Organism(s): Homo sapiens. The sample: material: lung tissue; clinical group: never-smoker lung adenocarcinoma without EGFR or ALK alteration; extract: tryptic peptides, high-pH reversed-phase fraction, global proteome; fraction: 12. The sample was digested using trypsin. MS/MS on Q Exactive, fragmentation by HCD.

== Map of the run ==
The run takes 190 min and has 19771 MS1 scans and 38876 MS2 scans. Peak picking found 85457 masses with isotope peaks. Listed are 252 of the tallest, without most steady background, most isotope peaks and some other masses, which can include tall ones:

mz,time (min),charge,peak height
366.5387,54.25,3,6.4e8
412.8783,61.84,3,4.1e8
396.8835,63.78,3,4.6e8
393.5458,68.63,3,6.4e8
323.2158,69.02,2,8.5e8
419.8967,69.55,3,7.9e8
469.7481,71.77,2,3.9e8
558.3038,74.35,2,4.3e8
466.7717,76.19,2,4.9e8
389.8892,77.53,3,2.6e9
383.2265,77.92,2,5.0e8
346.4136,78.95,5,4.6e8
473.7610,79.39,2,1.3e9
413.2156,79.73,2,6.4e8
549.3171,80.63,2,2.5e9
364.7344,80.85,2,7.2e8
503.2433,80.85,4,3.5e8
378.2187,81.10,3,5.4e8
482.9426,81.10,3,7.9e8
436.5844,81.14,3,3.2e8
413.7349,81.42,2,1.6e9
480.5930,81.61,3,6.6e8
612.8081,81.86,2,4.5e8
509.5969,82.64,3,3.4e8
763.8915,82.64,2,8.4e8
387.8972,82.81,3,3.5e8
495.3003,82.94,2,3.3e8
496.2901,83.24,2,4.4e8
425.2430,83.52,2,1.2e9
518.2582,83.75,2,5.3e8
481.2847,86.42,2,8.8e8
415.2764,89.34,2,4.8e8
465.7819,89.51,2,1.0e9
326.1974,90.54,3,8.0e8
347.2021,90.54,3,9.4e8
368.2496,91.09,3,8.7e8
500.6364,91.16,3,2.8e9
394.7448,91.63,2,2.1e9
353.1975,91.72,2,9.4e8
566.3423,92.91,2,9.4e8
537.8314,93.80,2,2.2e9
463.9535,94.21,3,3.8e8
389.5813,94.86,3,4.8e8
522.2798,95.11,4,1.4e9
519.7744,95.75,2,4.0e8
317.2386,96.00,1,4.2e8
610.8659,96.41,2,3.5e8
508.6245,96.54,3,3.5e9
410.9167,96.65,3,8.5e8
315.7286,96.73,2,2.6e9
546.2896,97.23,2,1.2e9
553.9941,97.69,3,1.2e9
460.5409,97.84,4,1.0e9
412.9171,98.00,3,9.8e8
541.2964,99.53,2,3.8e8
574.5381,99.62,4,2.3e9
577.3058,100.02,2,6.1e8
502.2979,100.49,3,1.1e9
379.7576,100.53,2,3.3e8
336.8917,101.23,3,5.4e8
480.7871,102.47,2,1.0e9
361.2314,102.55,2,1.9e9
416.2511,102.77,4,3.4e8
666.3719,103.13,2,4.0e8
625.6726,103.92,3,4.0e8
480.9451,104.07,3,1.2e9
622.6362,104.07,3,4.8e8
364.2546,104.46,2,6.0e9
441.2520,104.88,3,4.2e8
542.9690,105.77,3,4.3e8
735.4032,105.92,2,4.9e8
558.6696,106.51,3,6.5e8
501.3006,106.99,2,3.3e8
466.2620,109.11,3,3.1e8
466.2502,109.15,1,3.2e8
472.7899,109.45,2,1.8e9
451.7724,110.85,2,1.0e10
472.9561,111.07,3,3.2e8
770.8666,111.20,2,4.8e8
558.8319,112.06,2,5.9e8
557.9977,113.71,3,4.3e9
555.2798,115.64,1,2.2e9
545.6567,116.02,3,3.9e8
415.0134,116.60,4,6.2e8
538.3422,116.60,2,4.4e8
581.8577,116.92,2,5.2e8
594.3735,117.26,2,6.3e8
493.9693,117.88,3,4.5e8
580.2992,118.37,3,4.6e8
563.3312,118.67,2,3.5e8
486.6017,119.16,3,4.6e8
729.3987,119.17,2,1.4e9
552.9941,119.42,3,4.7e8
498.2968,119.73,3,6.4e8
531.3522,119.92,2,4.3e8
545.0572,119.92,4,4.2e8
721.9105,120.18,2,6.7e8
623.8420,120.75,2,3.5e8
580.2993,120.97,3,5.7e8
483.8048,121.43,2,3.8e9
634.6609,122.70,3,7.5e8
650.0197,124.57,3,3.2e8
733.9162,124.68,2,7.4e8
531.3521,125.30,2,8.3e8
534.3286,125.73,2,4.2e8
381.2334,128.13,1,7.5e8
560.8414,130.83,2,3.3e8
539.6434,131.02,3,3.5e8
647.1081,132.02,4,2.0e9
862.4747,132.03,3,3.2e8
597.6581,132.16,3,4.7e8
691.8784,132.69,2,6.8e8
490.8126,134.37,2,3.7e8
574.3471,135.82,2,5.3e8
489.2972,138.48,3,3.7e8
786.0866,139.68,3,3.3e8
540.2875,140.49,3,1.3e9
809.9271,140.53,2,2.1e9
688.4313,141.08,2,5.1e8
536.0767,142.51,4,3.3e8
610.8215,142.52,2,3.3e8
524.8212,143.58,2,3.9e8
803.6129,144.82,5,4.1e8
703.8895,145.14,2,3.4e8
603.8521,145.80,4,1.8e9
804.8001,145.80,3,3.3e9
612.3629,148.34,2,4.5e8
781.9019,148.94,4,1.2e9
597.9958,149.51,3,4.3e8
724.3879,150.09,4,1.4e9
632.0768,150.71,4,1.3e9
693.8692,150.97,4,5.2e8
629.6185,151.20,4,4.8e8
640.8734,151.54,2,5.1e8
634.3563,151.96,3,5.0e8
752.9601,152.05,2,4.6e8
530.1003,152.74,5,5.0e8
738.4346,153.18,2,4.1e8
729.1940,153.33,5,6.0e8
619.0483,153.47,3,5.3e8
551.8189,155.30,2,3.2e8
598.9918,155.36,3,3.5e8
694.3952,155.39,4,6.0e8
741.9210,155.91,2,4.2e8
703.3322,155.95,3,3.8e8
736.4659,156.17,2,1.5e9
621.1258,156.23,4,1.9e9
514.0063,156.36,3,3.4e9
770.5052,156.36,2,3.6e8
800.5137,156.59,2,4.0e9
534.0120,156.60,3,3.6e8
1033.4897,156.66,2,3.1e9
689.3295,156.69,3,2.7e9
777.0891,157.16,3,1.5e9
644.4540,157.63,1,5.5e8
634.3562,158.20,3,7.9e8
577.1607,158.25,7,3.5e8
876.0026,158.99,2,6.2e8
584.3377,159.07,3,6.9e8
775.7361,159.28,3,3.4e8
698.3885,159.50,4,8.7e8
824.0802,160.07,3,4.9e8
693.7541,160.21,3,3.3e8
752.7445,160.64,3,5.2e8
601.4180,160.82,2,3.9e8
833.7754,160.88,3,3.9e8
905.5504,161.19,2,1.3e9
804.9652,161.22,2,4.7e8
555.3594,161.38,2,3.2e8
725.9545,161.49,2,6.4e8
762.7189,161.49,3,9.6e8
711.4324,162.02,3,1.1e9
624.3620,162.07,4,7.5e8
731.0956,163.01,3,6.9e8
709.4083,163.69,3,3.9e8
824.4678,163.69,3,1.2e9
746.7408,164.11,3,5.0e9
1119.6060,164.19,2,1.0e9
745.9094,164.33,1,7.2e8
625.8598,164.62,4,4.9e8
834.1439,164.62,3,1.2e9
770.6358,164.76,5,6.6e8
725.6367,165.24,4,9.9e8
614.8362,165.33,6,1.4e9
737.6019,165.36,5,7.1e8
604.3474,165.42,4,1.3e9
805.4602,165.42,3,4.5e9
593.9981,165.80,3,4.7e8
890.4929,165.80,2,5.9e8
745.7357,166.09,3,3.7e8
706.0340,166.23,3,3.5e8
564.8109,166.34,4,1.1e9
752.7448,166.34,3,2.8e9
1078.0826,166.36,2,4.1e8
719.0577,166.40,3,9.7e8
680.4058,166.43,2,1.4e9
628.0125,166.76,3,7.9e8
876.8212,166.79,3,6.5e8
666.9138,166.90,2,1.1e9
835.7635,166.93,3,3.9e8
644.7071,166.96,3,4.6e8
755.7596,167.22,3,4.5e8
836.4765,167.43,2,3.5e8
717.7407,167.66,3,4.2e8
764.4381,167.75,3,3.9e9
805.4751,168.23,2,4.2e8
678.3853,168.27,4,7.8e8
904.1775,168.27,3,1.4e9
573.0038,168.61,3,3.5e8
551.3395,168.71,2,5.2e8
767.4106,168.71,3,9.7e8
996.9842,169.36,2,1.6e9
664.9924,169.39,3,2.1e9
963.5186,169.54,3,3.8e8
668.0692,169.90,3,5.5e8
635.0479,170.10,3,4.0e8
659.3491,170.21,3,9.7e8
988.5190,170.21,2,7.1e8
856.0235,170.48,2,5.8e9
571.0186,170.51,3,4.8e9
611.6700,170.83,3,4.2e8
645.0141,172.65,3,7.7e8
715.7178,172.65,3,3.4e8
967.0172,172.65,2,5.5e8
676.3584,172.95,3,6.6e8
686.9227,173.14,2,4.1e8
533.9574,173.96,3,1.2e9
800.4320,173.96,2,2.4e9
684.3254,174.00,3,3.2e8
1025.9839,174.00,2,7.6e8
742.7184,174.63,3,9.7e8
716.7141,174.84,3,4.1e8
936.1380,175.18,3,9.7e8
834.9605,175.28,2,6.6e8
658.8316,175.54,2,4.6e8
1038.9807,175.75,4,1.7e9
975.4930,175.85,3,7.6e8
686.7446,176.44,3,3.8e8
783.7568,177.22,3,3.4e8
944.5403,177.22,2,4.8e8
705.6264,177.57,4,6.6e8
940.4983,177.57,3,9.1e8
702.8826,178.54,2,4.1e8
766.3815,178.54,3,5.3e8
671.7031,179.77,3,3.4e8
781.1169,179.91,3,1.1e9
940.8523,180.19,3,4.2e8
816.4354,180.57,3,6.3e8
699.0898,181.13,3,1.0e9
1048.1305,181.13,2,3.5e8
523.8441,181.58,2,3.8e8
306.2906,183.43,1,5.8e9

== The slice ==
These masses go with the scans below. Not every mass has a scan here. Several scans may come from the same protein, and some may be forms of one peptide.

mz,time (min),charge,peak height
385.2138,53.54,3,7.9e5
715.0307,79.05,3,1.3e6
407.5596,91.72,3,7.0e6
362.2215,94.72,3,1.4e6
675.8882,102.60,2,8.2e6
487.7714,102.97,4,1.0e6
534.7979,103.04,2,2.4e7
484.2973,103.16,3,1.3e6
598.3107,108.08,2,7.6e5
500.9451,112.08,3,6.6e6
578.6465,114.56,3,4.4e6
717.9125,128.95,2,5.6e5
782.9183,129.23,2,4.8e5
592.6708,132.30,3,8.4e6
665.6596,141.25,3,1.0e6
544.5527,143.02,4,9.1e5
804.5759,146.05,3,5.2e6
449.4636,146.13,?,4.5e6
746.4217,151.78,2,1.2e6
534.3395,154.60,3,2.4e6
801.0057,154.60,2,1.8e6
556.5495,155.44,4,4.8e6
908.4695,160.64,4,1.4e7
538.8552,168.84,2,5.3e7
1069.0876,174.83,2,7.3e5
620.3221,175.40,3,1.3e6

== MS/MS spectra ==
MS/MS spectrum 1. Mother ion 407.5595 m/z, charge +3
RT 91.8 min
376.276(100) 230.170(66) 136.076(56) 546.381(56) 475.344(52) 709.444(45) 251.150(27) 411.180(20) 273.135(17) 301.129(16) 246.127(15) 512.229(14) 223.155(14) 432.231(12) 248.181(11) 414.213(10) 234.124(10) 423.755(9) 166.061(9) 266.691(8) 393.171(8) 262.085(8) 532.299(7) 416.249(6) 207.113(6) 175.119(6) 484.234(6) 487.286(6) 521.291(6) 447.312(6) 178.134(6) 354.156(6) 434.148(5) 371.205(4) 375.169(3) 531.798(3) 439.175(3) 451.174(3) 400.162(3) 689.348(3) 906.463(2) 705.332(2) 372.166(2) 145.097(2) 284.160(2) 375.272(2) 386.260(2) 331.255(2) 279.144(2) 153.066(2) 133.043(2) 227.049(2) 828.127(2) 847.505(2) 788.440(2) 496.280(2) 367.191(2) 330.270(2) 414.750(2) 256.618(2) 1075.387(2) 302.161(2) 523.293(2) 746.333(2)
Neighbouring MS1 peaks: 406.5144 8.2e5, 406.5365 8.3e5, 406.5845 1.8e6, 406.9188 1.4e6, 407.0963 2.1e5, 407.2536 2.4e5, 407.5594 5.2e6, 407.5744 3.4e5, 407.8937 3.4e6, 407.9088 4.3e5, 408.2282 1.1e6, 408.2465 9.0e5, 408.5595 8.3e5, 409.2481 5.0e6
What each peak is: 376.276 -> y1 +K[TMT6plex], 475.344 -> y2 +V, 546.381 -> y3 +A, 709.444 -> y4 +Y, 423.755 -> y5++ +H, 262.085 -> b2 +TC[Carbamidomethyl], 375.169 -> b3 +L, 512.229 -> b4 +H, 256.618 -> b4++, 746.333 -> b6 +YA, 484.234 -> a4, 223.155 -> LH-CO internal, 251.150 -> LH internal, 273.135 -> HY-CO internal, 301.129 -> HY internal, 372.166 -> HYA internal, 411.180 -> C[Carbamidomethyl]LH internal, 414.213 -> LHY internal, 133.043 -> imm(C(cam)), 136.076 -> imm(Y), 230.170 -> intact tag
Suggested sequence: TC[Carbamidomethyl]LHYAVK[TMT6plex]
Chance of being right: 99%
Lower-ranked matches: n/a
Source protein: Ankyrin repeat domain-containing protein 22 (ANKRD22, Q5VYY1)

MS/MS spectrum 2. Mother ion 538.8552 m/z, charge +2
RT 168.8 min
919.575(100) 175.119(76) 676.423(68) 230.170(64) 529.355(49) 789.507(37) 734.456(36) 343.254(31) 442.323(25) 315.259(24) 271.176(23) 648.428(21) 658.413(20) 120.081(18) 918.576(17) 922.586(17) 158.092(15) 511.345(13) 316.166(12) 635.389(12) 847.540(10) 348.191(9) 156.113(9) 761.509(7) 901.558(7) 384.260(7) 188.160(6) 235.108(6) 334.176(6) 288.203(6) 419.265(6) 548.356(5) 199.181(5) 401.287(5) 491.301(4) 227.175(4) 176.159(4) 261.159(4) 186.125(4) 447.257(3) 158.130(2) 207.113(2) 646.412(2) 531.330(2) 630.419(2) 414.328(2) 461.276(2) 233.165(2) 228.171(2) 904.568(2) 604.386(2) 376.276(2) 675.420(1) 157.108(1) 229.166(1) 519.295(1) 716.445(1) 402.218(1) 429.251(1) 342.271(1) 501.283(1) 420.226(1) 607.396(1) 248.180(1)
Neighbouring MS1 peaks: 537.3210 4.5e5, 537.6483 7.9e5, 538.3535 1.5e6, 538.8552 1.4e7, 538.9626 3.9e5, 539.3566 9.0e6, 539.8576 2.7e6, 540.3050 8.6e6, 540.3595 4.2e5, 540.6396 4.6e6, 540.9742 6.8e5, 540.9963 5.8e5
What each peak is: 175.119 -> y1 +R, 288.203 -> y2 +L, 401.287 -> y3 +L, 548.356 -> y4 +F, 635.389 -> y5 +S, 734.456 -> y6 +V, 343.254 -> b1 +[TMT6plex]-I, 442.323 -> b2 +V, 529.355 -> b3 +S, 676.423 -> b4 +F, 789.507 -> b5 +L, 157.108 -> y1-H2O, 158.092 -> y1-NH3, 271.176 -> y2-NH3, 384.260 -> y3-NH3, 531.330 -> y4-NH3, 716.445 -> y6-H2O, 511.345 -> b3-H2O, 658.413 -> b4-H2O, 315.259 -> a1, 414.328 -> a2, 648.428 -> a4, 761.509 -> a5, 199.181 -> LL-CO internal, 207.113 -> SF-CO internal, 227.175 -> LL internal, 233.165 -> FL-CO internal, 235.108 -> SF internal, 261.159 -> FL internal, 316.166 -> VSF-H2O internal, 334.176 -> VSF internal, 348.191 -> SFL internal, 447.257 -> VSFL internal, 461.276 -> SFLL internal, 120.081 -> imm(F), 230.170 -> intact tag
Suggested sequence: [TMT6plex]-IVSFLLR
Chance of being right: 99%
Lower-ranked matches: n/a
Source protein: Ankyrin repeat domain-containing protein 22 (ANKRD22, Q5VYY1) (or a close relative)

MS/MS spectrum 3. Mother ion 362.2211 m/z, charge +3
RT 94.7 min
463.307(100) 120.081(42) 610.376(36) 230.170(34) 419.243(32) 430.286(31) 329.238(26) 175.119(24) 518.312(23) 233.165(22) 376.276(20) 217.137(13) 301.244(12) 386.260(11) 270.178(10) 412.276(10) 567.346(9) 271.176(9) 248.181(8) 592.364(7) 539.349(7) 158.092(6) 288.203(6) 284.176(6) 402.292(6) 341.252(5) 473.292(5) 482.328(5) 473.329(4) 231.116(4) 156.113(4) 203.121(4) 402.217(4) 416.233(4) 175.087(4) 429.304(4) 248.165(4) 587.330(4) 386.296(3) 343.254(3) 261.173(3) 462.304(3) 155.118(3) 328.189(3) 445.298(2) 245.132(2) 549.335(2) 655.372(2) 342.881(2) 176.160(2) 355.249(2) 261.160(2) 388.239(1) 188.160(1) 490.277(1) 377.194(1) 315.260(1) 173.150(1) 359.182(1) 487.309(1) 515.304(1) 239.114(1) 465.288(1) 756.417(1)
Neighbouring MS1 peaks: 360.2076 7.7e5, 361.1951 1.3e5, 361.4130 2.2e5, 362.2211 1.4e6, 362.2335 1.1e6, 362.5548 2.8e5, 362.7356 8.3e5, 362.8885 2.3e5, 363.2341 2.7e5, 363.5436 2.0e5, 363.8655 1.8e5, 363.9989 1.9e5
What each peak is: 175.119 -> y1 +R, 288.203 -> y2 +I, 419.243 -> y3 +M, 518.312 -> y4 +V, 655.372 -> y5 +H, 328.189 -> y5++, 756.417 -> y6 +T, 329.238 -> b1 +[TMT6plex]-V, 430.286 -> b2 +T, 567.346 -> b3 +H, 284.176 -> b3++, 158.092 -> y1-NH3, 271.176 -> y2-NH3, 402.217 -> y3-NH3, 412.276 -> b2-H2O, 549.335 -> b3-H2O, 301.244 -> a1, 402.292 -> a2, 539.349 -> a3, 230.170 -> intact tag
Suggested sequence: [TMT6plex]-VTHVMIR
Chance of being right: 99%
Lower-ranked matches: n/a
Source protein: Tyrosine-protein phosphatase non-receptor type 11 (PTPN11, Q06124)

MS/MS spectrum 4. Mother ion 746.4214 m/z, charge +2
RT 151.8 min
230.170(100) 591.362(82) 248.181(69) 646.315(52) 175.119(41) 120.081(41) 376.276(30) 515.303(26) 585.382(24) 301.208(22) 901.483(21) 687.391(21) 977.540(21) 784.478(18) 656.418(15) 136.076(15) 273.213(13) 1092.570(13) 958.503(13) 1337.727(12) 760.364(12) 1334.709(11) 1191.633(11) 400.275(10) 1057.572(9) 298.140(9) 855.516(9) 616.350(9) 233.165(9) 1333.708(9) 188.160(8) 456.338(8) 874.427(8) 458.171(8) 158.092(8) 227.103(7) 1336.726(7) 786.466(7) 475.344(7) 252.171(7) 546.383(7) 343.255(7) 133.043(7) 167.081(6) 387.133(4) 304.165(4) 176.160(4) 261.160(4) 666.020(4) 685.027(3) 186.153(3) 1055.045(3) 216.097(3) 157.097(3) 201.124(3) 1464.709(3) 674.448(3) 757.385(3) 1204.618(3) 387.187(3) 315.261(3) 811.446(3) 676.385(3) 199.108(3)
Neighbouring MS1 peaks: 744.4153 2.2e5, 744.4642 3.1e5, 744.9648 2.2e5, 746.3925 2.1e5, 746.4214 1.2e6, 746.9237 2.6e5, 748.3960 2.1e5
What each peak is: 175.119 -> y1 +R, 591.362 -> y5, 977.540 -> y9, 1092.570 -> y10 +D, 1191.633 -> y11 +V, 301.208 -> b1 +[TMT6plex]-A, 400.275 -> b2 +V, 515.303 -> b3 +D, 616.350 -> b4 +T, 687.391 -> b5 +A, 901.483 -> b7 +VD, 958.503 -> b8 +G, 1057.572 -> b9 +V, 158.092 -> y1-NH3, 273.213 -> a1, 157.097 -> GV internal, 233.165 -> FI-CO internal, 261.160 -> FI internal, 304.165 -> GVF internal, 387.187 -> VDTA internal, 120.081 -> imm(F), 230.170 -> intact tag
Suggested sequence: [TMT6plex]-AVDTAVDGVFIR
Chance of being right: 99%
Lower-ranked matches: n/a
Source protein: Inter-alpha-trypsin inhibitor heavy chain H1 (ITIH1, P19827)

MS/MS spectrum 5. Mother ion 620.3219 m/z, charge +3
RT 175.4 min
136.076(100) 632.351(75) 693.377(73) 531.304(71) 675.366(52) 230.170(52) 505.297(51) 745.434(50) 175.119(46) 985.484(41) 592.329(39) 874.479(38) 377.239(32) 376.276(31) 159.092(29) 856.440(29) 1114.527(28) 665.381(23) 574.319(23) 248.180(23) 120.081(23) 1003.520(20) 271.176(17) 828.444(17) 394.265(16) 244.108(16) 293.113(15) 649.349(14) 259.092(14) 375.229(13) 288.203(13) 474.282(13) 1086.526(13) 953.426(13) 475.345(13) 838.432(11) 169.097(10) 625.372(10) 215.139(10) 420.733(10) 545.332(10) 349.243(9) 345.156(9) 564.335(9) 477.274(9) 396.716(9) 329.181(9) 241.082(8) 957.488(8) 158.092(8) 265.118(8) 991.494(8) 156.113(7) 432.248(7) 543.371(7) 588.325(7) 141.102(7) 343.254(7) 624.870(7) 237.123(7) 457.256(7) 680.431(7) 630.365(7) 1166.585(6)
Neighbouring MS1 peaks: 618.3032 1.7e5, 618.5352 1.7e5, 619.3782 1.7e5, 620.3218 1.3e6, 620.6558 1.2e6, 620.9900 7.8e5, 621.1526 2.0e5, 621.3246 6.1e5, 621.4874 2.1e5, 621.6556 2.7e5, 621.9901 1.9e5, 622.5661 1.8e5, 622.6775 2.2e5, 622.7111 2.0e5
What each peak is: 175.119 -> y1 +R, 288.203 -> y2 +L, 474.282 -> y3 +W, 531.304 -> y4 +G, 632.351 -> y5 +T, 745.434 -> y6 +L, 874.479 -> y7 +E, 1003.520 -> y8 +E, 1166.585 -> y9 +Y, 377.239 -> b1 +[TMT6plex]-F, 505.297 -> b2 +Q, 592.329 -> b3 +S, 693.377 -> b4 +T, 856.440 -> b5 +Y, 985.484 -> b6 +E, 1114.527 -> b7 +E, 158.092 -> y1-NH3, 271.176 -> y2-NH3, 457.256 -> y3-NH3, 574.319 -> b3-H2O, 675.366 -> b4-H2O, 838.432 -> b5-H2O, 349.243 -> a1, 564.335 -> a3, 665.381 -> a4, 828.444 -> a5, 957.488 -> a6, 1086.526 -> a7, 215.139 -> LT internal, 237.123 -> TY-CO internal, 241.082 -> EE-H2O internal, 244.108 -> GW internal, 259.092 -> EE internal, 265.118 -> TY internal, 293.113 -> YE internal, 345.156 -> TGW internal, 120.081 -> imm(F), 136.076 -> imm(Y), 159.092 -> imm(W), 230.170 -> intact tag
Suggested sequence: [TMT6plex]-FQSTYEELTGWLR
Chance of being right: 99%
Lower-ranked matches: n/a
Source protein: Microtubule-actin cross-linking factor 1, isoforms 1/2/3/4/5 (MACF1, Q9UPN3)

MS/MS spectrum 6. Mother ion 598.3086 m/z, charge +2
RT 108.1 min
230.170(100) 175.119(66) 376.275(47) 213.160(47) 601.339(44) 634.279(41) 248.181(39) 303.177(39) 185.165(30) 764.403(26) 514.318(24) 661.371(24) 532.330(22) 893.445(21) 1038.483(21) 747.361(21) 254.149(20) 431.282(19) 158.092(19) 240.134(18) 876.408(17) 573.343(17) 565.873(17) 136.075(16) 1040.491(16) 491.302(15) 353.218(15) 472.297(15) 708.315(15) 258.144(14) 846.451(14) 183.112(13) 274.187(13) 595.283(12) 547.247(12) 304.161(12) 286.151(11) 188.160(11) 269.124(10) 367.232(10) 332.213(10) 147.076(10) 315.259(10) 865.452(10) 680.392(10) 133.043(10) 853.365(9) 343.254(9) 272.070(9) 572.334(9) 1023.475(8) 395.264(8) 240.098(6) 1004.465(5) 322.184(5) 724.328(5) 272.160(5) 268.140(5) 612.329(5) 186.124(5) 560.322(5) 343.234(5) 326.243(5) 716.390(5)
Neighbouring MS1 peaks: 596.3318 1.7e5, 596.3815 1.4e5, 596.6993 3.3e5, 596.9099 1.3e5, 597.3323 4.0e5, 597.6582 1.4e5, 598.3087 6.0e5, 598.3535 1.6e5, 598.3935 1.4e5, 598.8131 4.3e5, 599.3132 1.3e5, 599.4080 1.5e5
What each peak is: 175.119 -> y1 +R, 303.177 -> y2 +Q, 595.283 -> y4 +YE, 724.328 -> y5 +E, 853.365 -> y6 +E, 343.254 -> b1 +[TMT6plex]-L, 472.297 -> b2 +E, 601.339 -> b3 +E, 764.403 -> b4 +Y, 893.445 -> b5 +E, 158.092 -> y1-NH3, 286.151 -> y2-NH3, 315.259 -> a1, 573.343 -> a3, 865.452 -> a5, 136.075 -> imm(Y), 230.170 -> intact tag
Suggested sequence: [TMT6plex]-LEEYEQR
Chance of being right: 99%
Lower-ranked matches: n/a
Source protein: Microtubule-actin cross-linking factor 1, isoforms 1/2/3/4/5 (MACF1, Q9UPN3)

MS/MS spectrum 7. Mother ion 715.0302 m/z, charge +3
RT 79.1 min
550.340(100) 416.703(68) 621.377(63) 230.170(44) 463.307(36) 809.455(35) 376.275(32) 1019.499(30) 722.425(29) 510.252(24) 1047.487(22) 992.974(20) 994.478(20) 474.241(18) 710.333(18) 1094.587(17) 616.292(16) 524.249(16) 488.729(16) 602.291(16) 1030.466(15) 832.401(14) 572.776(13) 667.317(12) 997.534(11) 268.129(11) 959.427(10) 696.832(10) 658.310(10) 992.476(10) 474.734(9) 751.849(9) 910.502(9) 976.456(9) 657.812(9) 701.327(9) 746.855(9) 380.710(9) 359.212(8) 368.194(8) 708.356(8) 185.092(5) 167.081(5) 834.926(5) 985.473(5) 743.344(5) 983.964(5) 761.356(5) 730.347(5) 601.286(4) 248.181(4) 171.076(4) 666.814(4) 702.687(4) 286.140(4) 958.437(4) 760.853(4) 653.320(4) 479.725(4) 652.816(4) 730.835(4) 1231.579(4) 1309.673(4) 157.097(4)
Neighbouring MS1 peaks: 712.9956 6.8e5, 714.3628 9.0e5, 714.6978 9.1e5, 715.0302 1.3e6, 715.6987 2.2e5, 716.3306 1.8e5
What each peak is: 376.275 -> y1 +K[TMT6plex], 463.307 -> y2 +S, 550.340 -> y3 +S, 621.377 -> y4 +A, 722.425 -> y5 +T, 809.455 -> y6 +S, 910.502 -> y7 +T, 997.534 -> y8 +S, 1094.587 -> y9 +P, 1309.673 -> y12 +GSA, 359.212 -> b1 +[TMT6plex]-E, 474.241 -> b2 +D, 832.401 -> b5 +RSD, 416.703 -> b5++, 976.456 -> b7 +GS, 488.729 -> b7++, 1047.487 -> b8 +A, 524.249 -> b8++, 572.776 -> b9++ +P, 1231.579 -> b10 +S, 616.292 -> b10++, 666.814 -> b11++ +T, 710.333 -> b12++ +S, 760.853 -> b13++ +T, 958.437 -> b7-H2O, 959.427 -> b7-NH3, 479.725 -> b7-H2O++, 1030.466 -> b8-NH3, 657.812 -> b11-H2O++, 701.327 -> b12-H2O++, 751.849 -> b13-H2O++, 1019.499 -> a8, 708.356 -> p-H2O+++, 157.097 -> PS-CO internal, 167.081 -> PS-H2O internal, 185.092 -> PS internal, 268.129 -> PST-H2O internal, 286.140 -> PST internal, 230.170 -> intact tag, 658.310 -> b11-H2O++ M+1, 667.317 -> b11++ M+1, 761.356 -> b13++ M+1
Suggested sequence: [TMT6plex]-EDRSDGSAPSTSTASSK[TMT6plex] selected as M+2
Chance of being right: 99%
Lower-ranked matches: n/a
Source protein: RNA-binding protein 15 (RBM15, Q96T37)

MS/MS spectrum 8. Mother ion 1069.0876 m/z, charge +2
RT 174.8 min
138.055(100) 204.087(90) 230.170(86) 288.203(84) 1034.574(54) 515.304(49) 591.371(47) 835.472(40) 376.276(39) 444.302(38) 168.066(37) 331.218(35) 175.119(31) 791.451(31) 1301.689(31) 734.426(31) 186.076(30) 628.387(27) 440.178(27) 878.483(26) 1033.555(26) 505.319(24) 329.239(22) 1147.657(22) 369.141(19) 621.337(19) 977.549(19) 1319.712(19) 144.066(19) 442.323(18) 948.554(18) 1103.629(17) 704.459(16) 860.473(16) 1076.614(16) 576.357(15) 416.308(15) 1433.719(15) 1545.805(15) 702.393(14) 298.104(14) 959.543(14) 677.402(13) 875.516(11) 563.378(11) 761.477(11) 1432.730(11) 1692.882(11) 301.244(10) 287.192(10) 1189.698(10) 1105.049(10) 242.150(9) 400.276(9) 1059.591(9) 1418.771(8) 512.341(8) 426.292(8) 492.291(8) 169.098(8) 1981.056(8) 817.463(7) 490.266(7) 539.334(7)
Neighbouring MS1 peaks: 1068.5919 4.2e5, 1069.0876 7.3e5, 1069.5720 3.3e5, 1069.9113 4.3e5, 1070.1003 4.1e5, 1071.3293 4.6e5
What each peak is: 175.119 -> y1 +R, 288.203 -> y2 +L, 490.266 -> y4 +SD, 1033.555 -> y9, 1432.730 -> y13, 1545.805 -> y14 +L, 1692.882 -> y15 +F, 331.218 -> b1 +[TMT6plex]-T, 444.302 -> b2 +L, 591.371 -> b3 +F, 704.459 -> b4 +L, 761.477 -> b5 +G, 875.516 -> b6 +N, 1103.629 -> b8 +LD, 426.292 -> b2-H2O, 416.308 -> a2, 563.378 -> a3, 1059.591 -> p-H2O++, 230.170 -> intact tag
Suggested sequence: [TMT6plex]-TLFLGNLDITVTESDLR selected as M+1
Chance of being right: 99%
Lower-ranked matches: n/a
Source protein: RNA-binding protein 15 (RBM15, Q96T37)

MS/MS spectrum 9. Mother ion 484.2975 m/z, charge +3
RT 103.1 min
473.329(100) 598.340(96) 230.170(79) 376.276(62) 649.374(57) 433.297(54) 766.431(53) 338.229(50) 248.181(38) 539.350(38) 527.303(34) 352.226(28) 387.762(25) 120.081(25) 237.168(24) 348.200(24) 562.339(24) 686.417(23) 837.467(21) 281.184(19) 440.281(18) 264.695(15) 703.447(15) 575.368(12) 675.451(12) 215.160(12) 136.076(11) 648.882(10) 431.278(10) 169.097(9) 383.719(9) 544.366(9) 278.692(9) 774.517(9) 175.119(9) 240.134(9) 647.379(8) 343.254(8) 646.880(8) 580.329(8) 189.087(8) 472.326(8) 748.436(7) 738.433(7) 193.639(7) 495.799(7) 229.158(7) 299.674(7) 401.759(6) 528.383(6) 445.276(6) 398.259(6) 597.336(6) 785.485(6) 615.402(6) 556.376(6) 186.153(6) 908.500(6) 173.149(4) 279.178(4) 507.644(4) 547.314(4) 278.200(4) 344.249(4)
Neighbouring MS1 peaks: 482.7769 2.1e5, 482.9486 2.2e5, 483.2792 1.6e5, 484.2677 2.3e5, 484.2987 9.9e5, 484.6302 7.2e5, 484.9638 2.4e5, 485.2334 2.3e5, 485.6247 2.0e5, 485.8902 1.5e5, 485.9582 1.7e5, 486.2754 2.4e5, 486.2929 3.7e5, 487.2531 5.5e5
What each peak is: 376.276 -> y1 +K[TMT6plex], 433.297 -> y2 +G, 562.339 -> y3 +E, 649.374 -> y4 +S, 748.436 -> y5 +V, 193.639 -> b1++ +[TMT6plex]-R, 229.158 -> b2++ +A, 556.376 -> b3 +V, 278.692 -> b3++, 703.447 -> b4 +F, 352.226 -> b4++, 401.759 -> b5++ +V, 445.276 -> b6++ +S, 440.281 -> b2-NH3, 539.350 -> b3-NH3, 686.417 -> b4-NH3, 785.485 -> b5-NH3, 528.383 -> a3, 675.451 -> a4, 120.081 -> imm(F), 230.170 -> intact tag
Suggested sequence: [TMT6plex]-RAVFVSEGK[TMT6plex]
Chance of being right: 99%
Lower-ranked matches: n/a
Source protein: Coronin-1A (CORO1A, P31146)

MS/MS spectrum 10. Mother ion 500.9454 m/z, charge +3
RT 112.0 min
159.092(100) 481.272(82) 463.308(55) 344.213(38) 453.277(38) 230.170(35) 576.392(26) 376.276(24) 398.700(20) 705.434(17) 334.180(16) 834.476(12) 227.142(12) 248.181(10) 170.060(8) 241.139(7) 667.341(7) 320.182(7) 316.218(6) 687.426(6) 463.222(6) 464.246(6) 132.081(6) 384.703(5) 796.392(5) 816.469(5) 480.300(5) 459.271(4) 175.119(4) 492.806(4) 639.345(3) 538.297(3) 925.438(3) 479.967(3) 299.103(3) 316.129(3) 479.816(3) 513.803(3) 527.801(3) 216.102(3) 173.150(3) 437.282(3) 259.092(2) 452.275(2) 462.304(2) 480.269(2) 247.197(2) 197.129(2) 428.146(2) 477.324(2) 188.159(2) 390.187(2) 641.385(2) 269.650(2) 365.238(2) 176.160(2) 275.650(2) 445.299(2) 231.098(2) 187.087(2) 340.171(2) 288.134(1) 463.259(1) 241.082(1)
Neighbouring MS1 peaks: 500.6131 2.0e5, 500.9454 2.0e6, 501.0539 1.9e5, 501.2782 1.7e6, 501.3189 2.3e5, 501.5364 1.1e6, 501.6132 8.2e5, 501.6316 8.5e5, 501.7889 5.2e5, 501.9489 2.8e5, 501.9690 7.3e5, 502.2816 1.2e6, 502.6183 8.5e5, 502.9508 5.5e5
What each peak is: 376.276 -> y1 +K[TMT6plex], 463.308 -> y2 +S, 576.392 -> y3 +L, 705.434 -> y4 +E, 834.476 -> y5 +E, 344.213 -> b1 +[TMT6plex]-N, 481.272 -> b2 +H, 241.139 -> b2++, 334.180 -> b3++ +W, 796.392 -> b4 +E, 398.700 -> b4++, 925.438 -> b5 +E, 463.222 -> b5++, 445.299 -> y2-H2O, 687.426 -> y4-H2O, 816.469 -> y5-H2O, 463.259 -> b2-H2O, 464.246 -> b2-NH3, 390.187 -> b4-NH3++, 316.218 -> a1, 453.277 -> a2, 231.098 -> EE-CO internal, 241.082 -> EE-H2O internal, 259.092 -> EE internal, 288.134 -> WE-CO internal, 316.129 -> WE internal, 159.092 -> imm(W), 230.170 -> intact tag
Suggested sequence: [TMT6plex]-NHWEELSK[TMT6plex]
Chance of being right: 99%
Lower-ranked matches: n/a
Source protein: Microtubule-actin cross-linking factor 1, isoforms 1/2/3/4/5 (MACF1, Q9UPN3)

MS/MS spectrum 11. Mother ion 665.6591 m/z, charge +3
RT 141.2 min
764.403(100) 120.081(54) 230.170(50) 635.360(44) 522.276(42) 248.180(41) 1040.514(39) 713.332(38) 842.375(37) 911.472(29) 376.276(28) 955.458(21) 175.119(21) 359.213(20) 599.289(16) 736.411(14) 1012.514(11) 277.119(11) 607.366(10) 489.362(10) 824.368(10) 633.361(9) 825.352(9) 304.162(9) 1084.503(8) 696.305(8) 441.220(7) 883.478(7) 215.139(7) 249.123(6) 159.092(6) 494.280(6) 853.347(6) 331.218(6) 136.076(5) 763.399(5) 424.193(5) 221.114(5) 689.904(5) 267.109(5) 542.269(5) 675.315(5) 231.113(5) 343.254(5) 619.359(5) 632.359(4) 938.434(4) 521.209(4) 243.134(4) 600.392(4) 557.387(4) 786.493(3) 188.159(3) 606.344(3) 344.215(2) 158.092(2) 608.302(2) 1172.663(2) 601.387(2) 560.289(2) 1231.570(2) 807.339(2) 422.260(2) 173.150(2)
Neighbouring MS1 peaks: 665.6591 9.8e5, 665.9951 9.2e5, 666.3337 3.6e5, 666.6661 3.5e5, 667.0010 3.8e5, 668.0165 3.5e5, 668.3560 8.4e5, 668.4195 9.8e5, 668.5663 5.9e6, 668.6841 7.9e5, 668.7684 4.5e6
What each peak is: 175.119 -> y1 +R, 304.162 -> y2 +E, 441.220 -> y3 +H, 221.114 -> y3++, 542.269 -> y4 +T, 599.289 -> y5 +G, 713.332 -> y6 +N, 842.375 -> y7 +E, 955.458 -> y8 +I, 1084.503 -> y9 +E, 1231.570 -> y10 +F, 359.213 -> b1 +[TMT6plex]-E, 522.276 -> b2 +Y, 635.360 -> b3 +L, 764.403 -> b4 +E, 911.472 -> b5 +F, 1040.514 -> b6 +E, 158.092 -> y1-NH3, 424.193 -> y3-NH3, 696.305 -> y6-NH3, 824.368 -> y7-H2O, 825.352 -> y7-NH3, 938.434 -> y8-NH3, 331.218 -> a1, 494.280 -> a2, 607.366 -> a3, 736.411 -> a4, 883.478 -> a5, 1012.514 -> a6, 215.139 -> LE-CO internal, 243.134 -> LE internal, 249.123 -> EF-CO internal, 267.109 -> HE internal, 277.119 -> EF internal, 120.081 -> imm(F), 136.076 -> imm(Y), 230.170 -> intact tag
Suggested sequence: [TMT6plex]-EYLEFEIENGTHER
Chance of being right: 99%
Lower-ranked matches: n/a
Source protein: Pre-mRNA-processing factor 39 (PRPF39, Q86UA1)

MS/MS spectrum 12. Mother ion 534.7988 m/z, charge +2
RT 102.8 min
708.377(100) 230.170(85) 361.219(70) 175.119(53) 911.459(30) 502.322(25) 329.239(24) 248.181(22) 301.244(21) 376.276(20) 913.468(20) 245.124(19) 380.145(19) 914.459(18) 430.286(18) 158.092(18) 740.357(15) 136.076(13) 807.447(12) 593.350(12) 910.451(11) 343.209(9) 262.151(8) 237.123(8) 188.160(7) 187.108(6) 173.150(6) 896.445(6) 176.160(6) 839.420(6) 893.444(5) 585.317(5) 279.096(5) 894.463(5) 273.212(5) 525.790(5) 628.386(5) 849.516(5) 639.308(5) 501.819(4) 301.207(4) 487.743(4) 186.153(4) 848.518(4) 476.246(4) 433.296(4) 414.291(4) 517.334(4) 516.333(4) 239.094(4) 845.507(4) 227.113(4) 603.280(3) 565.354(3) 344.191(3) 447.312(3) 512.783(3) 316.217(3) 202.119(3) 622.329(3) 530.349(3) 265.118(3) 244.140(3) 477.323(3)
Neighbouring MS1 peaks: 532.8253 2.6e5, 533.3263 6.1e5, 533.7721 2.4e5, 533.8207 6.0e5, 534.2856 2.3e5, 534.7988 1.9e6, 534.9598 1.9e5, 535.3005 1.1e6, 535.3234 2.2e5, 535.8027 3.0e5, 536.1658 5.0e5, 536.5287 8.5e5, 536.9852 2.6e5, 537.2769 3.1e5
What each peak is: 175.119 -> y1 +R, 262.151 -> y2 +S, 361.219 -> y3 +V, 476.246 -> y4 +D, 639.308 -> y5 +Y, 740.357 -> y6 +T, 329.239 -> b1 +[TMT6plex]-V, 430.286 -> b2 +T, 593.350 -> b3 +Y, 708.377 -> b4 +D, 807.447 -> b5 +V, 158.092 -> y1-NH3, 244.140 -> y2-H2O, 245.124 -> y2-NH3, 343.209 -> y3-H2O, 344.191 -> y3-NH3, 301.244 -> a1, 565.354 -> a3, 525.790 -> p-H2O++, 187.108 -> VS internal, 237.123 -> TY-CO internal, 265.118 -> TY internal, 279.096 -> YD internal, 380.145 -> TYD internal, 136.076 -> imm(Y), 230.170 -> intact tag
Suggested sequence: [TMT6plex]-VTYDVSR
Chance of being right: 99%
Lower-ranked matches: n/a
Source protein: Inter-alpha-trypsin inhibitor heavy chain H1 (ITIH1, P19827)

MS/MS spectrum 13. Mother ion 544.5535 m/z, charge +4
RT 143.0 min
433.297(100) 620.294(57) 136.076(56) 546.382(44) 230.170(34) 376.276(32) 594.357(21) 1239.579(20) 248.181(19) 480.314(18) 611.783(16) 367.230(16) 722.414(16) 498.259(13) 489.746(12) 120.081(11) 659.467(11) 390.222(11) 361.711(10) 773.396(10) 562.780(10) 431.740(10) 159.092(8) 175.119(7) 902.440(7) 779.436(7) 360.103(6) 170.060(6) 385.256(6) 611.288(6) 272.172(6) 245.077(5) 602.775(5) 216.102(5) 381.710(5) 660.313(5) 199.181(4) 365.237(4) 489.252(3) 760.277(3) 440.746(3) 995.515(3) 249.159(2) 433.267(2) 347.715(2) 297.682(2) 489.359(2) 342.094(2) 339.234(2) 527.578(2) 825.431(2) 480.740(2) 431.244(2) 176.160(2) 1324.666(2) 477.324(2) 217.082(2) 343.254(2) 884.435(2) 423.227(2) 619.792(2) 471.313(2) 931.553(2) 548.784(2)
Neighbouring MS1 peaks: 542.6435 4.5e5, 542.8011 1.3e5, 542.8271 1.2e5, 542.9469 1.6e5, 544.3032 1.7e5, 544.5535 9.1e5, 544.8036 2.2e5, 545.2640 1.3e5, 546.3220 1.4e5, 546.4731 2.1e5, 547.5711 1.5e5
What each peak is: 376.276 -> y1 +K[TMT6plex], 433.297 -> y2 +G, 546.382 -> y3 +L, 659.467 -> y4 +L, 367.230 -> b1 +[TMT6plex]-H, 480.314 -> b2 +L, 594.357 -> b3 +N, 297.682 -> b3++, 722.414 -> b4 +Q, 361.711 -> b4++, 779.436 -> b5 +G, 390.222 -> b5++, 440.746 -> b6++ +T, 995.515 -> b7 +D, 498.259 -> b7++, 562.780 -> b8++ +E, 1239.579 -> b9 +D, 620.294 -> b9++, 381.710 -> b5-NH3++, 431.740 -> b6-H2O++, 489.252 -> b7-H2O++, 489.746 -> b7-NH3++, 611.288 -> b9-H2O++, 611.783 -> b9-NH3++, 339.234 -> a1, 217.082 -> TD internal, 245.077 -> DE internal, 342.094 -> DED-H2O internal, 360.103 -> DED internal, 136.076 -> imm(Y), 230.170 -> intact tag
Suggested sequence: [TMT6plex]-HLNQGTDEDIYLLGK[TMT6plex] selected as M+1
Chance of being right: 99%
Lower-ranked matches: n/a
Source protein: Beta-galactoside alpha-2,6-sialyltransferase 1 (ST6GAL1, P15907)

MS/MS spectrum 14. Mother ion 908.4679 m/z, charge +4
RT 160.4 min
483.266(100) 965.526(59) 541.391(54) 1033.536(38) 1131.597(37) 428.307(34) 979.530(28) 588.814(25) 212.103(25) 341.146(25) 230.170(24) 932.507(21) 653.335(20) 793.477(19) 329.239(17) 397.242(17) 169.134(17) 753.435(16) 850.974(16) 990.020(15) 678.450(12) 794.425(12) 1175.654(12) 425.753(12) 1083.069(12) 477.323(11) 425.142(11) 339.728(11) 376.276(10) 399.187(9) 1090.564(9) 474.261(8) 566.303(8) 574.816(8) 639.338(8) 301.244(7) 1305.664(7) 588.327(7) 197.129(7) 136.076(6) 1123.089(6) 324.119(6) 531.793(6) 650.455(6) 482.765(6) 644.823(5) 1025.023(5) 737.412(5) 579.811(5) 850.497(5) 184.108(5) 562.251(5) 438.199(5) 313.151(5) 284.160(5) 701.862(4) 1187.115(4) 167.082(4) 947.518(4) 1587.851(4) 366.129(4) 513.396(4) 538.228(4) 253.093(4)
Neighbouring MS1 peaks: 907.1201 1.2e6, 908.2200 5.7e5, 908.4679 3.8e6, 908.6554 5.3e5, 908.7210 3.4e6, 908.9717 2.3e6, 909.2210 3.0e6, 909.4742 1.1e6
What each peak is: 376.276 -> y1 +K[TMT6plex], 477.323 -> y2 +T, 753.435 -> y4 +FE, 979.530 -> y6 +PE, 329.239 -> b1 +[TMT6plex]-V, 428.307 -> b2 +V, 541.391 -> b3 +L, 678.450 -> b4 +H, 339.728 -> b4++, 793.477 -> b5 +D, 397.242 -> b5++, 850.497 -> b6 +G, 425.753 -> b6++, 965.526 -> b7 +D, 483.266 -> b7++, 531.793 -> b8++ +P, 588.814 -> b9++ +N, 1305.664 -> b10 +E, 653.335 -> b10++, 701.862 -> b11++ +P, 1175.654 -> y8-CH4SO, 1587.851 -> y12-CH4SO, 947.518 -> b7-H2O, 474.261 -> b7-H2O++, 579.811 -> b9-H2O++, 644.823 -> b10-NH3++, 301.244 -> a1, 513.396 -> a3, 650.455 -> a4, 169.134 -> PV-CO internal, 184.108 -> PN-CO internal, 197.129 -> PV internal, 212.103 -> PN internal, 253.093 -> HD internal, 284.160 -> PVS internal, 341.146 -> PNE internal, 366.129 -> SDY internal, 399.187 -> PVSD internal, 425.142 -> HDGD internal, 438.199 -> PNEP internal, 562.251 -> PVSDY internal, 136.076 -> imm(Y), 230.170 -> intact tag
Suggested sequence: [TMT6plex]-VVLHDGDPNEPVSDYINANIIM[Oxidation]PEFETK[TMT6plex]
Chance of being right: 99%
Lower-ranked matches: n/a
Source protein: Tyrosine-protein phosphatase non-receptor type 11 (PTPN11, Q06124)

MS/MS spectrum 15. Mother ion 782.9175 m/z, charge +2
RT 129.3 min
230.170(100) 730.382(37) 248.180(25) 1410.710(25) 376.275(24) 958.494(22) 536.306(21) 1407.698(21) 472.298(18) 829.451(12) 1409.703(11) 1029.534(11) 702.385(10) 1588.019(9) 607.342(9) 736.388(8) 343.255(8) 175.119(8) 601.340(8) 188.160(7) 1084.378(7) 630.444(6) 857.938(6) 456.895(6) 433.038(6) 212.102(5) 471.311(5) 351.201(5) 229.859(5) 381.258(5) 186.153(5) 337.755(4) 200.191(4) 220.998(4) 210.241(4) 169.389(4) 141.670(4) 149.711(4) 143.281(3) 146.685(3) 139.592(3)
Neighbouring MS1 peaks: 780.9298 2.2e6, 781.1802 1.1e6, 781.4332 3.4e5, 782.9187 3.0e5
What each peak is: 376.275 -> y1 +K[TMT6plex], 536.306 -> y2 +C[Carbamidomethyl], 607.342 -> y3 +A, 736.388 -> y4 +E, 343.255 -> b1 +[TMT6plex]-L, 472.298 -> b2 +E, 601.340 -> b3 +E, 730.382 -> b4 +E, 829.451 -> b5 +V, 958.494 -> b6 +E, 1029.534 -> b7 +A, 702.385 -> a4, 230.170 -> intact tag
Suggested sequence: [TMT6plex]-LEEEVEAC[Carbamidomethyl]K[TMT6plex]
Chance of being right: 99%
Lower-ranked matches: n/a
Source protein: Microtubule-actin cross-linking factor 1, isoforms 1/2/3/4/5 (MACF1, Q9UPN3)

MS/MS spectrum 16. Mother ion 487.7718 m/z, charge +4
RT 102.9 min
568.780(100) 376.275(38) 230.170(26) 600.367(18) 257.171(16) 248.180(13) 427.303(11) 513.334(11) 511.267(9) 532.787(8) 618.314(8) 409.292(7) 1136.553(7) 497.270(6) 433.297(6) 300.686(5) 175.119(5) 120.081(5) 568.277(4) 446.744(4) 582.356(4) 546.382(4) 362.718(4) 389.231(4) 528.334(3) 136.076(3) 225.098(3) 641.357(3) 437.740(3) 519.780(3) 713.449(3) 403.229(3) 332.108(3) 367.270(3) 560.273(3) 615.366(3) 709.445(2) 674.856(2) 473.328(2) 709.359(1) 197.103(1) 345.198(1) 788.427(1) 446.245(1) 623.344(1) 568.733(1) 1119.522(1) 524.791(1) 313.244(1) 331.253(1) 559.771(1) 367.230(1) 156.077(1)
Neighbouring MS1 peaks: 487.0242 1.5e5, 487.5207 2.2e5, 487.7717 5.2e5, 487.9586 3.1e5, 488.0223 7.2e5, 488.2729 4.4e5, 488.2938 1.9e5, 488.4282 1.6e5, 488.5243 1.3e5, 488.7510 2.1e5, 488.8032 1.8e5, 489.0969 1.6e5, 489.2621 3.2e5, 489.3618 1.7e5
What each peak is: 376.275 -> y1 +K[TMT6plex], 513.334 -> y2 +H, 257.171 -> y2++, 600.367 -> y3 +S, 300.686 -> y3++, 713.449 -> y4 +I, 403.229 -> b5++, 446.744 -> b6++ +S, 511.267 -> b7++ +E, 1136.553 -> b8 +D, 568.780 -> b8++, 618.314 -> b9++ +V, 674.856 -> b10++ +I, 582.356 -> y3-H2O, 641.357 -> b4-NH3, 788.427 -> b5-NH3, 437.740 -> b6-H2O++, 1119.522 -> b8-NH3, 559.771 -> b8-H2O++, 197.103 -> SH-CO internal, 225.098 -> SH internal, 332.108 -> SED internal, 120.081 -> imm(F), 230.170 -> intact tag
Suggested sequence: [TMT6plex]-RQGSFSEDVISHK[TMT6plex]
Chance of being right: 99%
Lower-ranked matches: n/a
Source protein: Microtubule-actin cross-linking factor 1, isoforms 1/2/3/4/5 (MACF1, Q9UPN3)

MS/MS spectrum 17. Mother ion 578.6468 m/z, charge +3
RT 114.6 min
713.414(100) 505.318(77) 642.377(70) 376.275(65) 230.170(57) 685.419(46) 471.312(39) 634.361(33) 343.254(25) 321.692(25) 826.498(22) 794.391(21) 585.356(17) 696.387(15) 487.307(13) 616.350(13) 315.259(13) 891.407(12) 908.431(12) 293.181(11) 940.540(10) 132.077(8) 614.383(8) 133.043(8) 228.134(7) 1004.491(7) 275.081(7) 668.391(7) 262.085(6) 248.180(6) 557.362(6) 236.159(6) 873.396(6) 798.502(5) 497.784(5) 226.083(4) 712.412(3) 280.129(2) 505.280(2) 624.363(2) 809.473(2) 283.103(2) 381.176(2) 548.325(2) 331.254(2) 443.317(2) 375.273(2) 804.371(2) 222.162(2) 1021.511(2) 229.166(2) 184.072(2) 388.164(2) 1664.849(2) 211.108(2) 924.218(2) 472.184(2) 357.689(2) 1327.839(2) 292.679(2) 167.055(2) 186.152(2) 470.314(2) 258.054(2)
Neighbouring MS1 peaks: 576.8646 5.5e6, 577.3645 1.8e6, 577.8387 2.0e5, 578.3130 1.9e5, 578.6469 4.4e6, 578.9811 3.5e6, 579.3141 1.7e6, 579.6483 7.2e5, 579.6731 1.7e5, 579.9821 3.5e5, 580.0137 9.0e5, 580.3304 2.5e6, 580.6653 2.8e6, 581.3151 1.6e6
What each peak is: 376.275 -> y1 +K[TMT6plex], 505.318 -> y2 +E, 634.361 -> y3 +E, 794.391 -> y4 +C[Carbamidomethyl], 908.431 -> y5 +N, 1021.511 -> y6 +L, 343.254 -> b1 +[TMT6plex]-I, 471.312 -> b2 +Q, 585.356 -> b3 +N, 642.377 -> b4 +G, 713.414 -> b5 +A, 826.498 -> b6 +L, 940.540 -> b7 +N, 487.307 -> y2-H2O, 616.350 -> y3-H2O, 891.407 -> y5-NH3, 1004.491 -> y6-NH3, 624.363 -> b4-H2O, 696.387 -> b5-NH3, 809.473 -> b6-NH3, 315.259 -> a1, 443.317 -> a2, 557.362 -> a3, 614.383 -> a4, 685.419 -> a5, 798.502 -> a6, 228.134 -> LN internal, 275.081 -> NC[Carbamidomethyl] internal, 388.164 -> LNC[Carbamidomethyl] internal, 133.043 -> imm(C(cam)), 230.170 -> intact tag
Suggested sequence: [TMT6plex]-IQNGALNC[Carbamidomethyl]EEK[TMT6plex]
Chance of being right: 99%
Lower-ranked matches: n/a
Source protein: Microtubule-actin cross-linking factor 1, isoforms 1/2/3/4/5 (MACF1, Q9UPN3)

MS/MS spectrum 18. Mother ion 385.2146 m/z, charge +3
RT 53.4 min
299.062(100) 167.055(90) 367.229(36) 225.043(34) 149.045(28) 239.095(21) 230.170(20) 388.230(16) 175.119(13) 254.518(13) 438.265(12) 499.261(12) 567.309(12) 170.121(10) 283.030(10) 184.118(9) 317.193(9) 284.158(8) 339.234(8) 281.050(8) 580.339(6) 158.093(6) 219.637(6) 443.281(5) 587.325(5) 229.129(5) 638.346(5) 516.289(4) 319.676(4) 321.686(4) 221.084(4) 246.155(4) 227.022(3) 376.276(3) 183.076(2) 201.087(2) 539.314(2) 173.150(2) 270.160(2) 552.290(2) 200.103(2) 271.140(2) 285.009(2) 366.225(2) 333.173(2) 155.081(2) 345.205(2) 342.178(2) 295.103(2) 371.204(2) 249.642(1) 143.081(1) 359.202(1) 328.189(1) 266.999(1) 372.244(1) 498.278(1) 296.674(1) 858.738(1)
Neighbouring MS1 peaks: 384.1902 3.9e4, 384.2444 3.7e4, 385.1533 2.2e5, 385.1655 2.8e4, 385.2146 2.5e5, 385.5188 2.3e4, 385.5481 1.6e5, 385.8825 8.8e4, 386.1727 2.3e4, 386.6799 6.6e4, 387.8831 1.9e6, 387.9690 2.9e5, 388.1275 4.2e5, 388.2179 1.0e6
What each peak is: 175.119 -> y1 +R, 246.155 -> y2 +A, 317.193 -> y3 +A, 388.230 -> y4 +A, 516.289 -> y5 +Q, 587.325 -> y6 +A, 367.229 -> b1 +[TMT6plex]-H, 184.118 -> b1++, 438.265 -> b2 +A, 219.637 -> b2++, 567.309 -> b3 +E, 284.158 -> b3++, 638.346 -> b4 +A, 319.676 -> b4++, 158.093 -> y1-NH3, 229.129 -> y2-NH3, 371.204 -> y4-NH3, 499.261 -> y5-NH3, 339.234 -> a1, 539.314 -> a3, 271.140 -> AQA internal, 342.178 -> AQAA internal, 230.170 -> intact tag
Suggested sequence: [TMT6plex]-HAEAQAAAR
Chance of being right: 99%
Lower-ranked matches: n/a
Source protein: Selenoprotein N (SELENON, Q9NZV5)

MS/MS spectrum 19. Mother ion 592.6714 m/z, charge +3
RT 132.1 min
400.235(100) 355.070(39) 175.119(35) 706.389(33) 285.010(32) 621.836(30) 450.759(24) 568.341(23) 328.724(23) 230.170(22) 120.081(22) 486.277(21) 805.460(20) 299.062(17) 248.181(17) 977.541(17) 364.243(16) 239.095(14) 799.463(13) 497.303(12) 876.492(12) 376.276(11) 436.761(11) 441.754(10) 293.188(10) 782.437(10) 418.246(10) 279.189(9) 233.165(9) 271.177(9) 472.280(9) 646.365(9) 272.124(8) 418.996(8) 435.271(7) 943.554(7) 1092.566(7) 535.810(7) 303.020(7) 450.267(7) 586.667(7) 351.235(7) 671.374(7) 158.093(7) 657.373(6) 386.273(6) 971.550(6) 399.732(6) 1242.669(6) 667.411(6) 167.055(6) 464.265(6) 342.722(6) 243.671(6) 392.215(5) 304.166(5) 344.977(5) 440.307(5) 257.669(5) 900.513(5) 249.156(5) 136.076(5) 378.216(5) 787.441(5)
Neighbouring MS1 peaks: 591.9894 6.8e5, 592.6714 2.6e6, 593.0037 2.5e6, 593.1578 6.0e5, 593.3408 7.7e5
Relative to scan 4, this peptide measures about 284.16 Da heavier. The peaks in common include that scan's y1, y9 and y10. Shifted by that mass: scan 4's b3 to 799.463 (b5 here), b4 to 900.513 (b6 here), b5 to 971.550 (b7 here), b8 to 1242.669 (b10 here).
What each peak is: 175.119 -> y1 +R, 435.271 -> y3 +FI, 706.389 -> y6 +DGV, 805.460 -> y7 +V, 876.492 -> y8 +A, 977.541 -> y9 +T, 1092.566 -> y10 +D, 386.273 -> b1 +[TMT6plex]-R, 257.669 -> b2++ +Q, 293.188 -> b3++ +A, 342.722 -> b4++ +V, 799.463 -> b5 +D, 400.235 -> b5++, 900.513 -> b6 +T, 450.759 -> b6++, 971.550 -> b7 +A, 486.277 -> b7++, 535.810 -> b8++ +V, 1242.669 -> b10 +DG, 621.836 -> b10++, 671.374 -> b11++ +V, 158.093 -> y1-NH3, 271.177 -> y2-NH3, 418.246 -> y3-NH3, 787.441 -> y7-H2O, 497.303 -> b2-NH3, 249.156 -> b2-NH3++, 568.341 -> b3-NH3, 667.411 -> b4-NH3, 782.437 -> b5-NH3, 441.754 -> b6-H2O++, 943.554 -> a7, 586.667 -> p-H2O+++, 272.124 -> VDG internal, 304.166 -> GVF internal, 120.081 -> imm(F), 230.170 -> intact tag
Suggested sequence: [TMT6plex]-RQAVDTAVDGVFIR
Chance of being right: 99%
Lower-ranked matches: n/a
Source protein: Inter-alpha-trypsin inhibitor heavy chain H1 (ITIH1, P19827)

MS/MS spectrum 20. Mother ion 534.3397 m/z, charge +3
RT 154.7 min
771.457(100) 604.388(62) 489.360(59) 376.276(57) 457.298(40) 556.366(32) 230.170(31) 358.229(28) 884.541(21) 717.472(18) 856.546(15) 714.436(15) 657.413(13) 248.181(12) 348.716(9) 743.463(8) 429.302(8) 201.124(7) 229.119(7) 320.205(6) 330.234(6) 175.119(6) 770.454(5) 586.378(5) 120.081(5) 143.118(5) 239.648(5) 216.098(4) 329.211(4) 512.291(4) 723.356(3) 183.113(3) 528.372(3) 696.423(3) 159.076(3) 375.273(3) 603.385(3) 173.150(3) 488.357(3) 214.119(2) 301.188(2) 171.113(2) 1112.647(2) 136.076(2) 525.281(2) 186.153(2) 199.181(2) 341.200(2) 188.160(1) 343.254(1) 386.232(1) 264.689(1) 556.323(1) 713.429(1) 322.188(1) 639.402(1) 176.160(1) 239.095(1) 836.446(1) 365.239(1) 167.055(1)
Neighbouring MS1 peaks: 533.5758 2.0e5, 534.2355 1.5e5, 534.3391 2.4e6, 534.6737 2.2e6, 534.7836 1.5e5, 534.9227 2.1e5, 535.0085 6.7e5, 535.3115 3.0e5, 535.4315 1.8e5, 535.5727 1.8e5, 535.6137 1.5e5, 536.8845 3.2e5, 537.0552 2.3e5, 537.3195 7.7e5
What each peak is: 376.276 -> y1 +K[TMT6plex], 489.360 -> y2 +L, 604.388 -> y3 +D, 717.472 -> y4 +I, 358.229 -> b1 +[TMT6plex]-Q, 457.298 -> b2 +V, 556.366 -> b3 +V, 657.413 -> b4 +T, 714.436 -> b5 +G, 771.457 -> b6 +G, 884.541 -> b7 +I, 1112.647 -> b9 +ID, 586.378 -> y3-H2O, 639.402 -> b4-H2O, 696.423 -> b5-H2O, 330.234 -> a1, 429.302 -> a2, 528.372 -> a3, 743.463 -> a6, 856.546 -> a7, 143.118 -> GI-CO internal, 159.076 -> TG internal, 171.113 -> GI internal, 183.113 -> VT-H2O internal, 201.124 -> VT internal, 216.098 -> TGG internal, 229.119 -> ID internal, 230.170 -> intact tag
Suggested sequence: [TMT6plex]-QVVTGGIIDLK[TMT6plex]
Chance of being right: 99%
Lower-ranked matches: n/a
Source protein: Microtubule-actin cross-linking factor 1, isoforms 1/2/3/4/5 (MACF1, Q9UPN3)

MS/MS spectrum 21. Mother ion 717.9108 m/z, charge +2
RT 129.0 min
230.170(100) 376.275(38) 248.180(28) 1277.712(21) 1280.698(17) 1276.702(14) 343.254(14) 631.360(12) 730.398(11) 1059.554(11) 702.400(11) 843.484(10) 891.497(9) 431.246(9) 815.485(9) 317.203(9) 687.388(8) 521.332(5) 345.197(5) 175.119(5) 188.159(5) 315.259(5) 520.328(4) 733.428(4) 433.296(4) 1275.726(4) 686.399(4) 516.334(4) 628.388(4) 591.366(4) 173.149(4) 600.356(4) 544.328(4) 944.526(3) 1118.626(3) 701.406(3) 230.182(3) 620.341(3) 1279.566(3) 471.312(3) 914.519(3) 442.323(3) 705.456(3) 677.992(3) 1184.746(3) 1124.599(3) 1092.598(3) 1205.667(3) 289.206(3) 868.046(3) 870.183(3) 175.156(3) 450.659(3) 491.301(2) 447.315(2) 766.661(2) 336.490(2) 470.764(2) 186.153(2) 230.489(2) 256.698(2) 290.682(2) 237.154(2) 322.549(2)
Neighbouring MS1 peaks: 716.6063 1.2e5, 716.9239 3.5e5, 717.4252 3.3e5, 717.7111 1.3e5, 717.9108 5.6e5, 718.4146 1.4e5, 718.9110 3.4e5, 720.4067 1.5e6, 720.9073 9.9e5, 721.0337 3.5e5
What each peak is: 376.275 -> y1 +K[TMT6plex], 491.301 -> y2 +D, 620.341 -> y3 +E, 733.428 -> y4 +L, 891.497 -> y6 +SA, 1118.626 -> y8 +NL, 317.203 -> b1 +[TMT6plex]-S, 431.246 -> b2 +N, 544.328 -> b3 +L, 631.360 -> b4 +S, 702.400 -> b5 +A, 815.485 -> b6 +L, 944.526 -> b7 +E, 1059.554 -> b8 +D, 289.206 -> a1, 516.334 -> a3, 230.170 -> intact tag
Suggested sequence: [TMT6plex]-SNLSALEDK[TMT6plex]
Chance of being right: 99%
Lower-ranked matches: n/a
Source protein: Transport and Golgi organization protein 6 homolog (TANGO6, Q9C0B7)

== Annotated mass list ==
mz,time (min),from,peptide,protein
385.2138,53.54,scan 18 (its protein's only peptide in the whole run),[TMT6plex]-HAEAQAAAR,SELENON (rests on one peptide)
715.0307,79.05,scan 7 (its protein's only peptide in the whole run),[TMT6plex]-EDRSDGSAPSTSTASSK[TMT6plex] selected as M+2,RBM15 (rests on one peptide)
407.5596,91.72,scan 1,TC[Carbamidomethyl]LHYAVK[TMT6plex],ANKRD22
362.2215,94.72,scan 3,[TMT6plex]-VTHVMIR,PTPN11
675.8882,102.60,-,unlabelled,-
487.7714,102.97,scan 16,[TMT6plex]-RQGSFSEDVISHK[TMT6plex],MACF1
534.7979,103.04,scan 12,[TMT6plex]-VTYDVSR,ITIH1
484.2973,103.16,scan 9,[TMT6plex]-RAVFVSEGK[TMT6plex],CORO1A
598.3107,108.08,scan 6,[TMT6plex]-LEEYEQR,MACF1
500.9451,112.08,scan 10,[TMT6plex]-NHWEELSK[TMT6plex],MACF1
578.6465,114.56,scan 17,[TMT6plex]-IQNGALNC[Carbamidomethyl]EEK[TMT6plex],MACF1
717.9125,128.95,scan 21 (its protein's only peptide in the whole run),[TMT6plex]-SNLSALEDK[TMT6plex],TANGO6 (rests on one peptide)
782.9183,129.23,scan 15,[TMT6plex]-LEEEVEAC[Carbamidomethyl]K[TMT6plex],MACF1
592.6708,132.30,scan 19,[TMT6plex]-RQAVDTAVDGVFIR,ITIH1
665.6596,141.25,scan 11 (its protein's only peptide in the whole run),[TMT6plex]-EYLEFEIENGTHER,PRPF39 (rests on one peptide)
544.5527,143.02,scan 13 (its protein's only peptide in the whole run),[TMT6plex]-HLNQGTDEDIYLLGK[TMT6plex] selected as M+1,ST6GAL1 (rests on one peptide)
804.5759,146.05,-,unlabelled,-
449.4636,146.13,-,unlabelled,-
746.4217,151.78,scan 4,[TMT6plex]-AVDTAVDGVFIR,ITIH1
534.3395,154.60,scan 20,[TMT6plex]-QVVTGGIIDLK[TMT6plex],MACF1
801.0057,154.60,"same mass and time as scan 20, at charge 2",[TMT6plex]-QVVTGGIIDLK[TMT6plex],MACF1
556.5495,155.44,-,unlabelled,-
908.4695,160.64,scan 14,[TMT6plex]-VVLHDGDPNEPVSDYINANIIM[Oxidation]PEFETK[TMT6plex],PTPN11
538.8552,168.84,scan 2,[TMT6plex]-IVSFLLR,ANKRD22 (or a close relative)
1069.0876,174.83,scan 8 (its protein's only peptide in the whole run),[TMT6plex]-TLFLGNLDITVTESDLR selected as M+1,RBM15 (rests on one peptide)
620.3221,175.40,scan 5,[TMT6plex]-FQSTYEELTGWLR,MACF1

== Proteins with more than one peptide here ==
- Scans 1 and 2: 2 peptides of Ankyrin repeat domain-containing protein 22 (ANKRD22, Q5VYY1). These scans cover residues 55-61 and 75-82 of its 191 residues. 1 of the peptides could also come from a close relative.
- Scans 3 and 14: 2 peptides of Tyrosine-protein phosphatase non-receptor type 11 (PTPN11, Q06124). These scans cover residues 167-173 and 290-317 of its 593 residues.
- Scans 4, 12 and 19: 3 peptides of Inter-alpha-trypsin inhibitor heavy chain H1 (ITIH1, P19827). These scans cover residues 41-54 and 258-264 of its 911 residues.
- Scans 5, 6, 10, 15, 16, 17 and 20: 7 peptides of Microtubule-actin cross-linking factor 1, isoforms 1/2/3/4/5 (MACF1, Q9UPN3). These scans cover residues 436-446, 1018-1026, 1060-1066, 2410-2420, 3924-3936, 4887-4894 and 5567-5579 of its 7388 residues.
- Scans 7 and 8: 2 peptides of RNA-binding protein 15 (RBM15, Q96T37). These scans cover residues 375-391 and 746-762 of its 977 residues.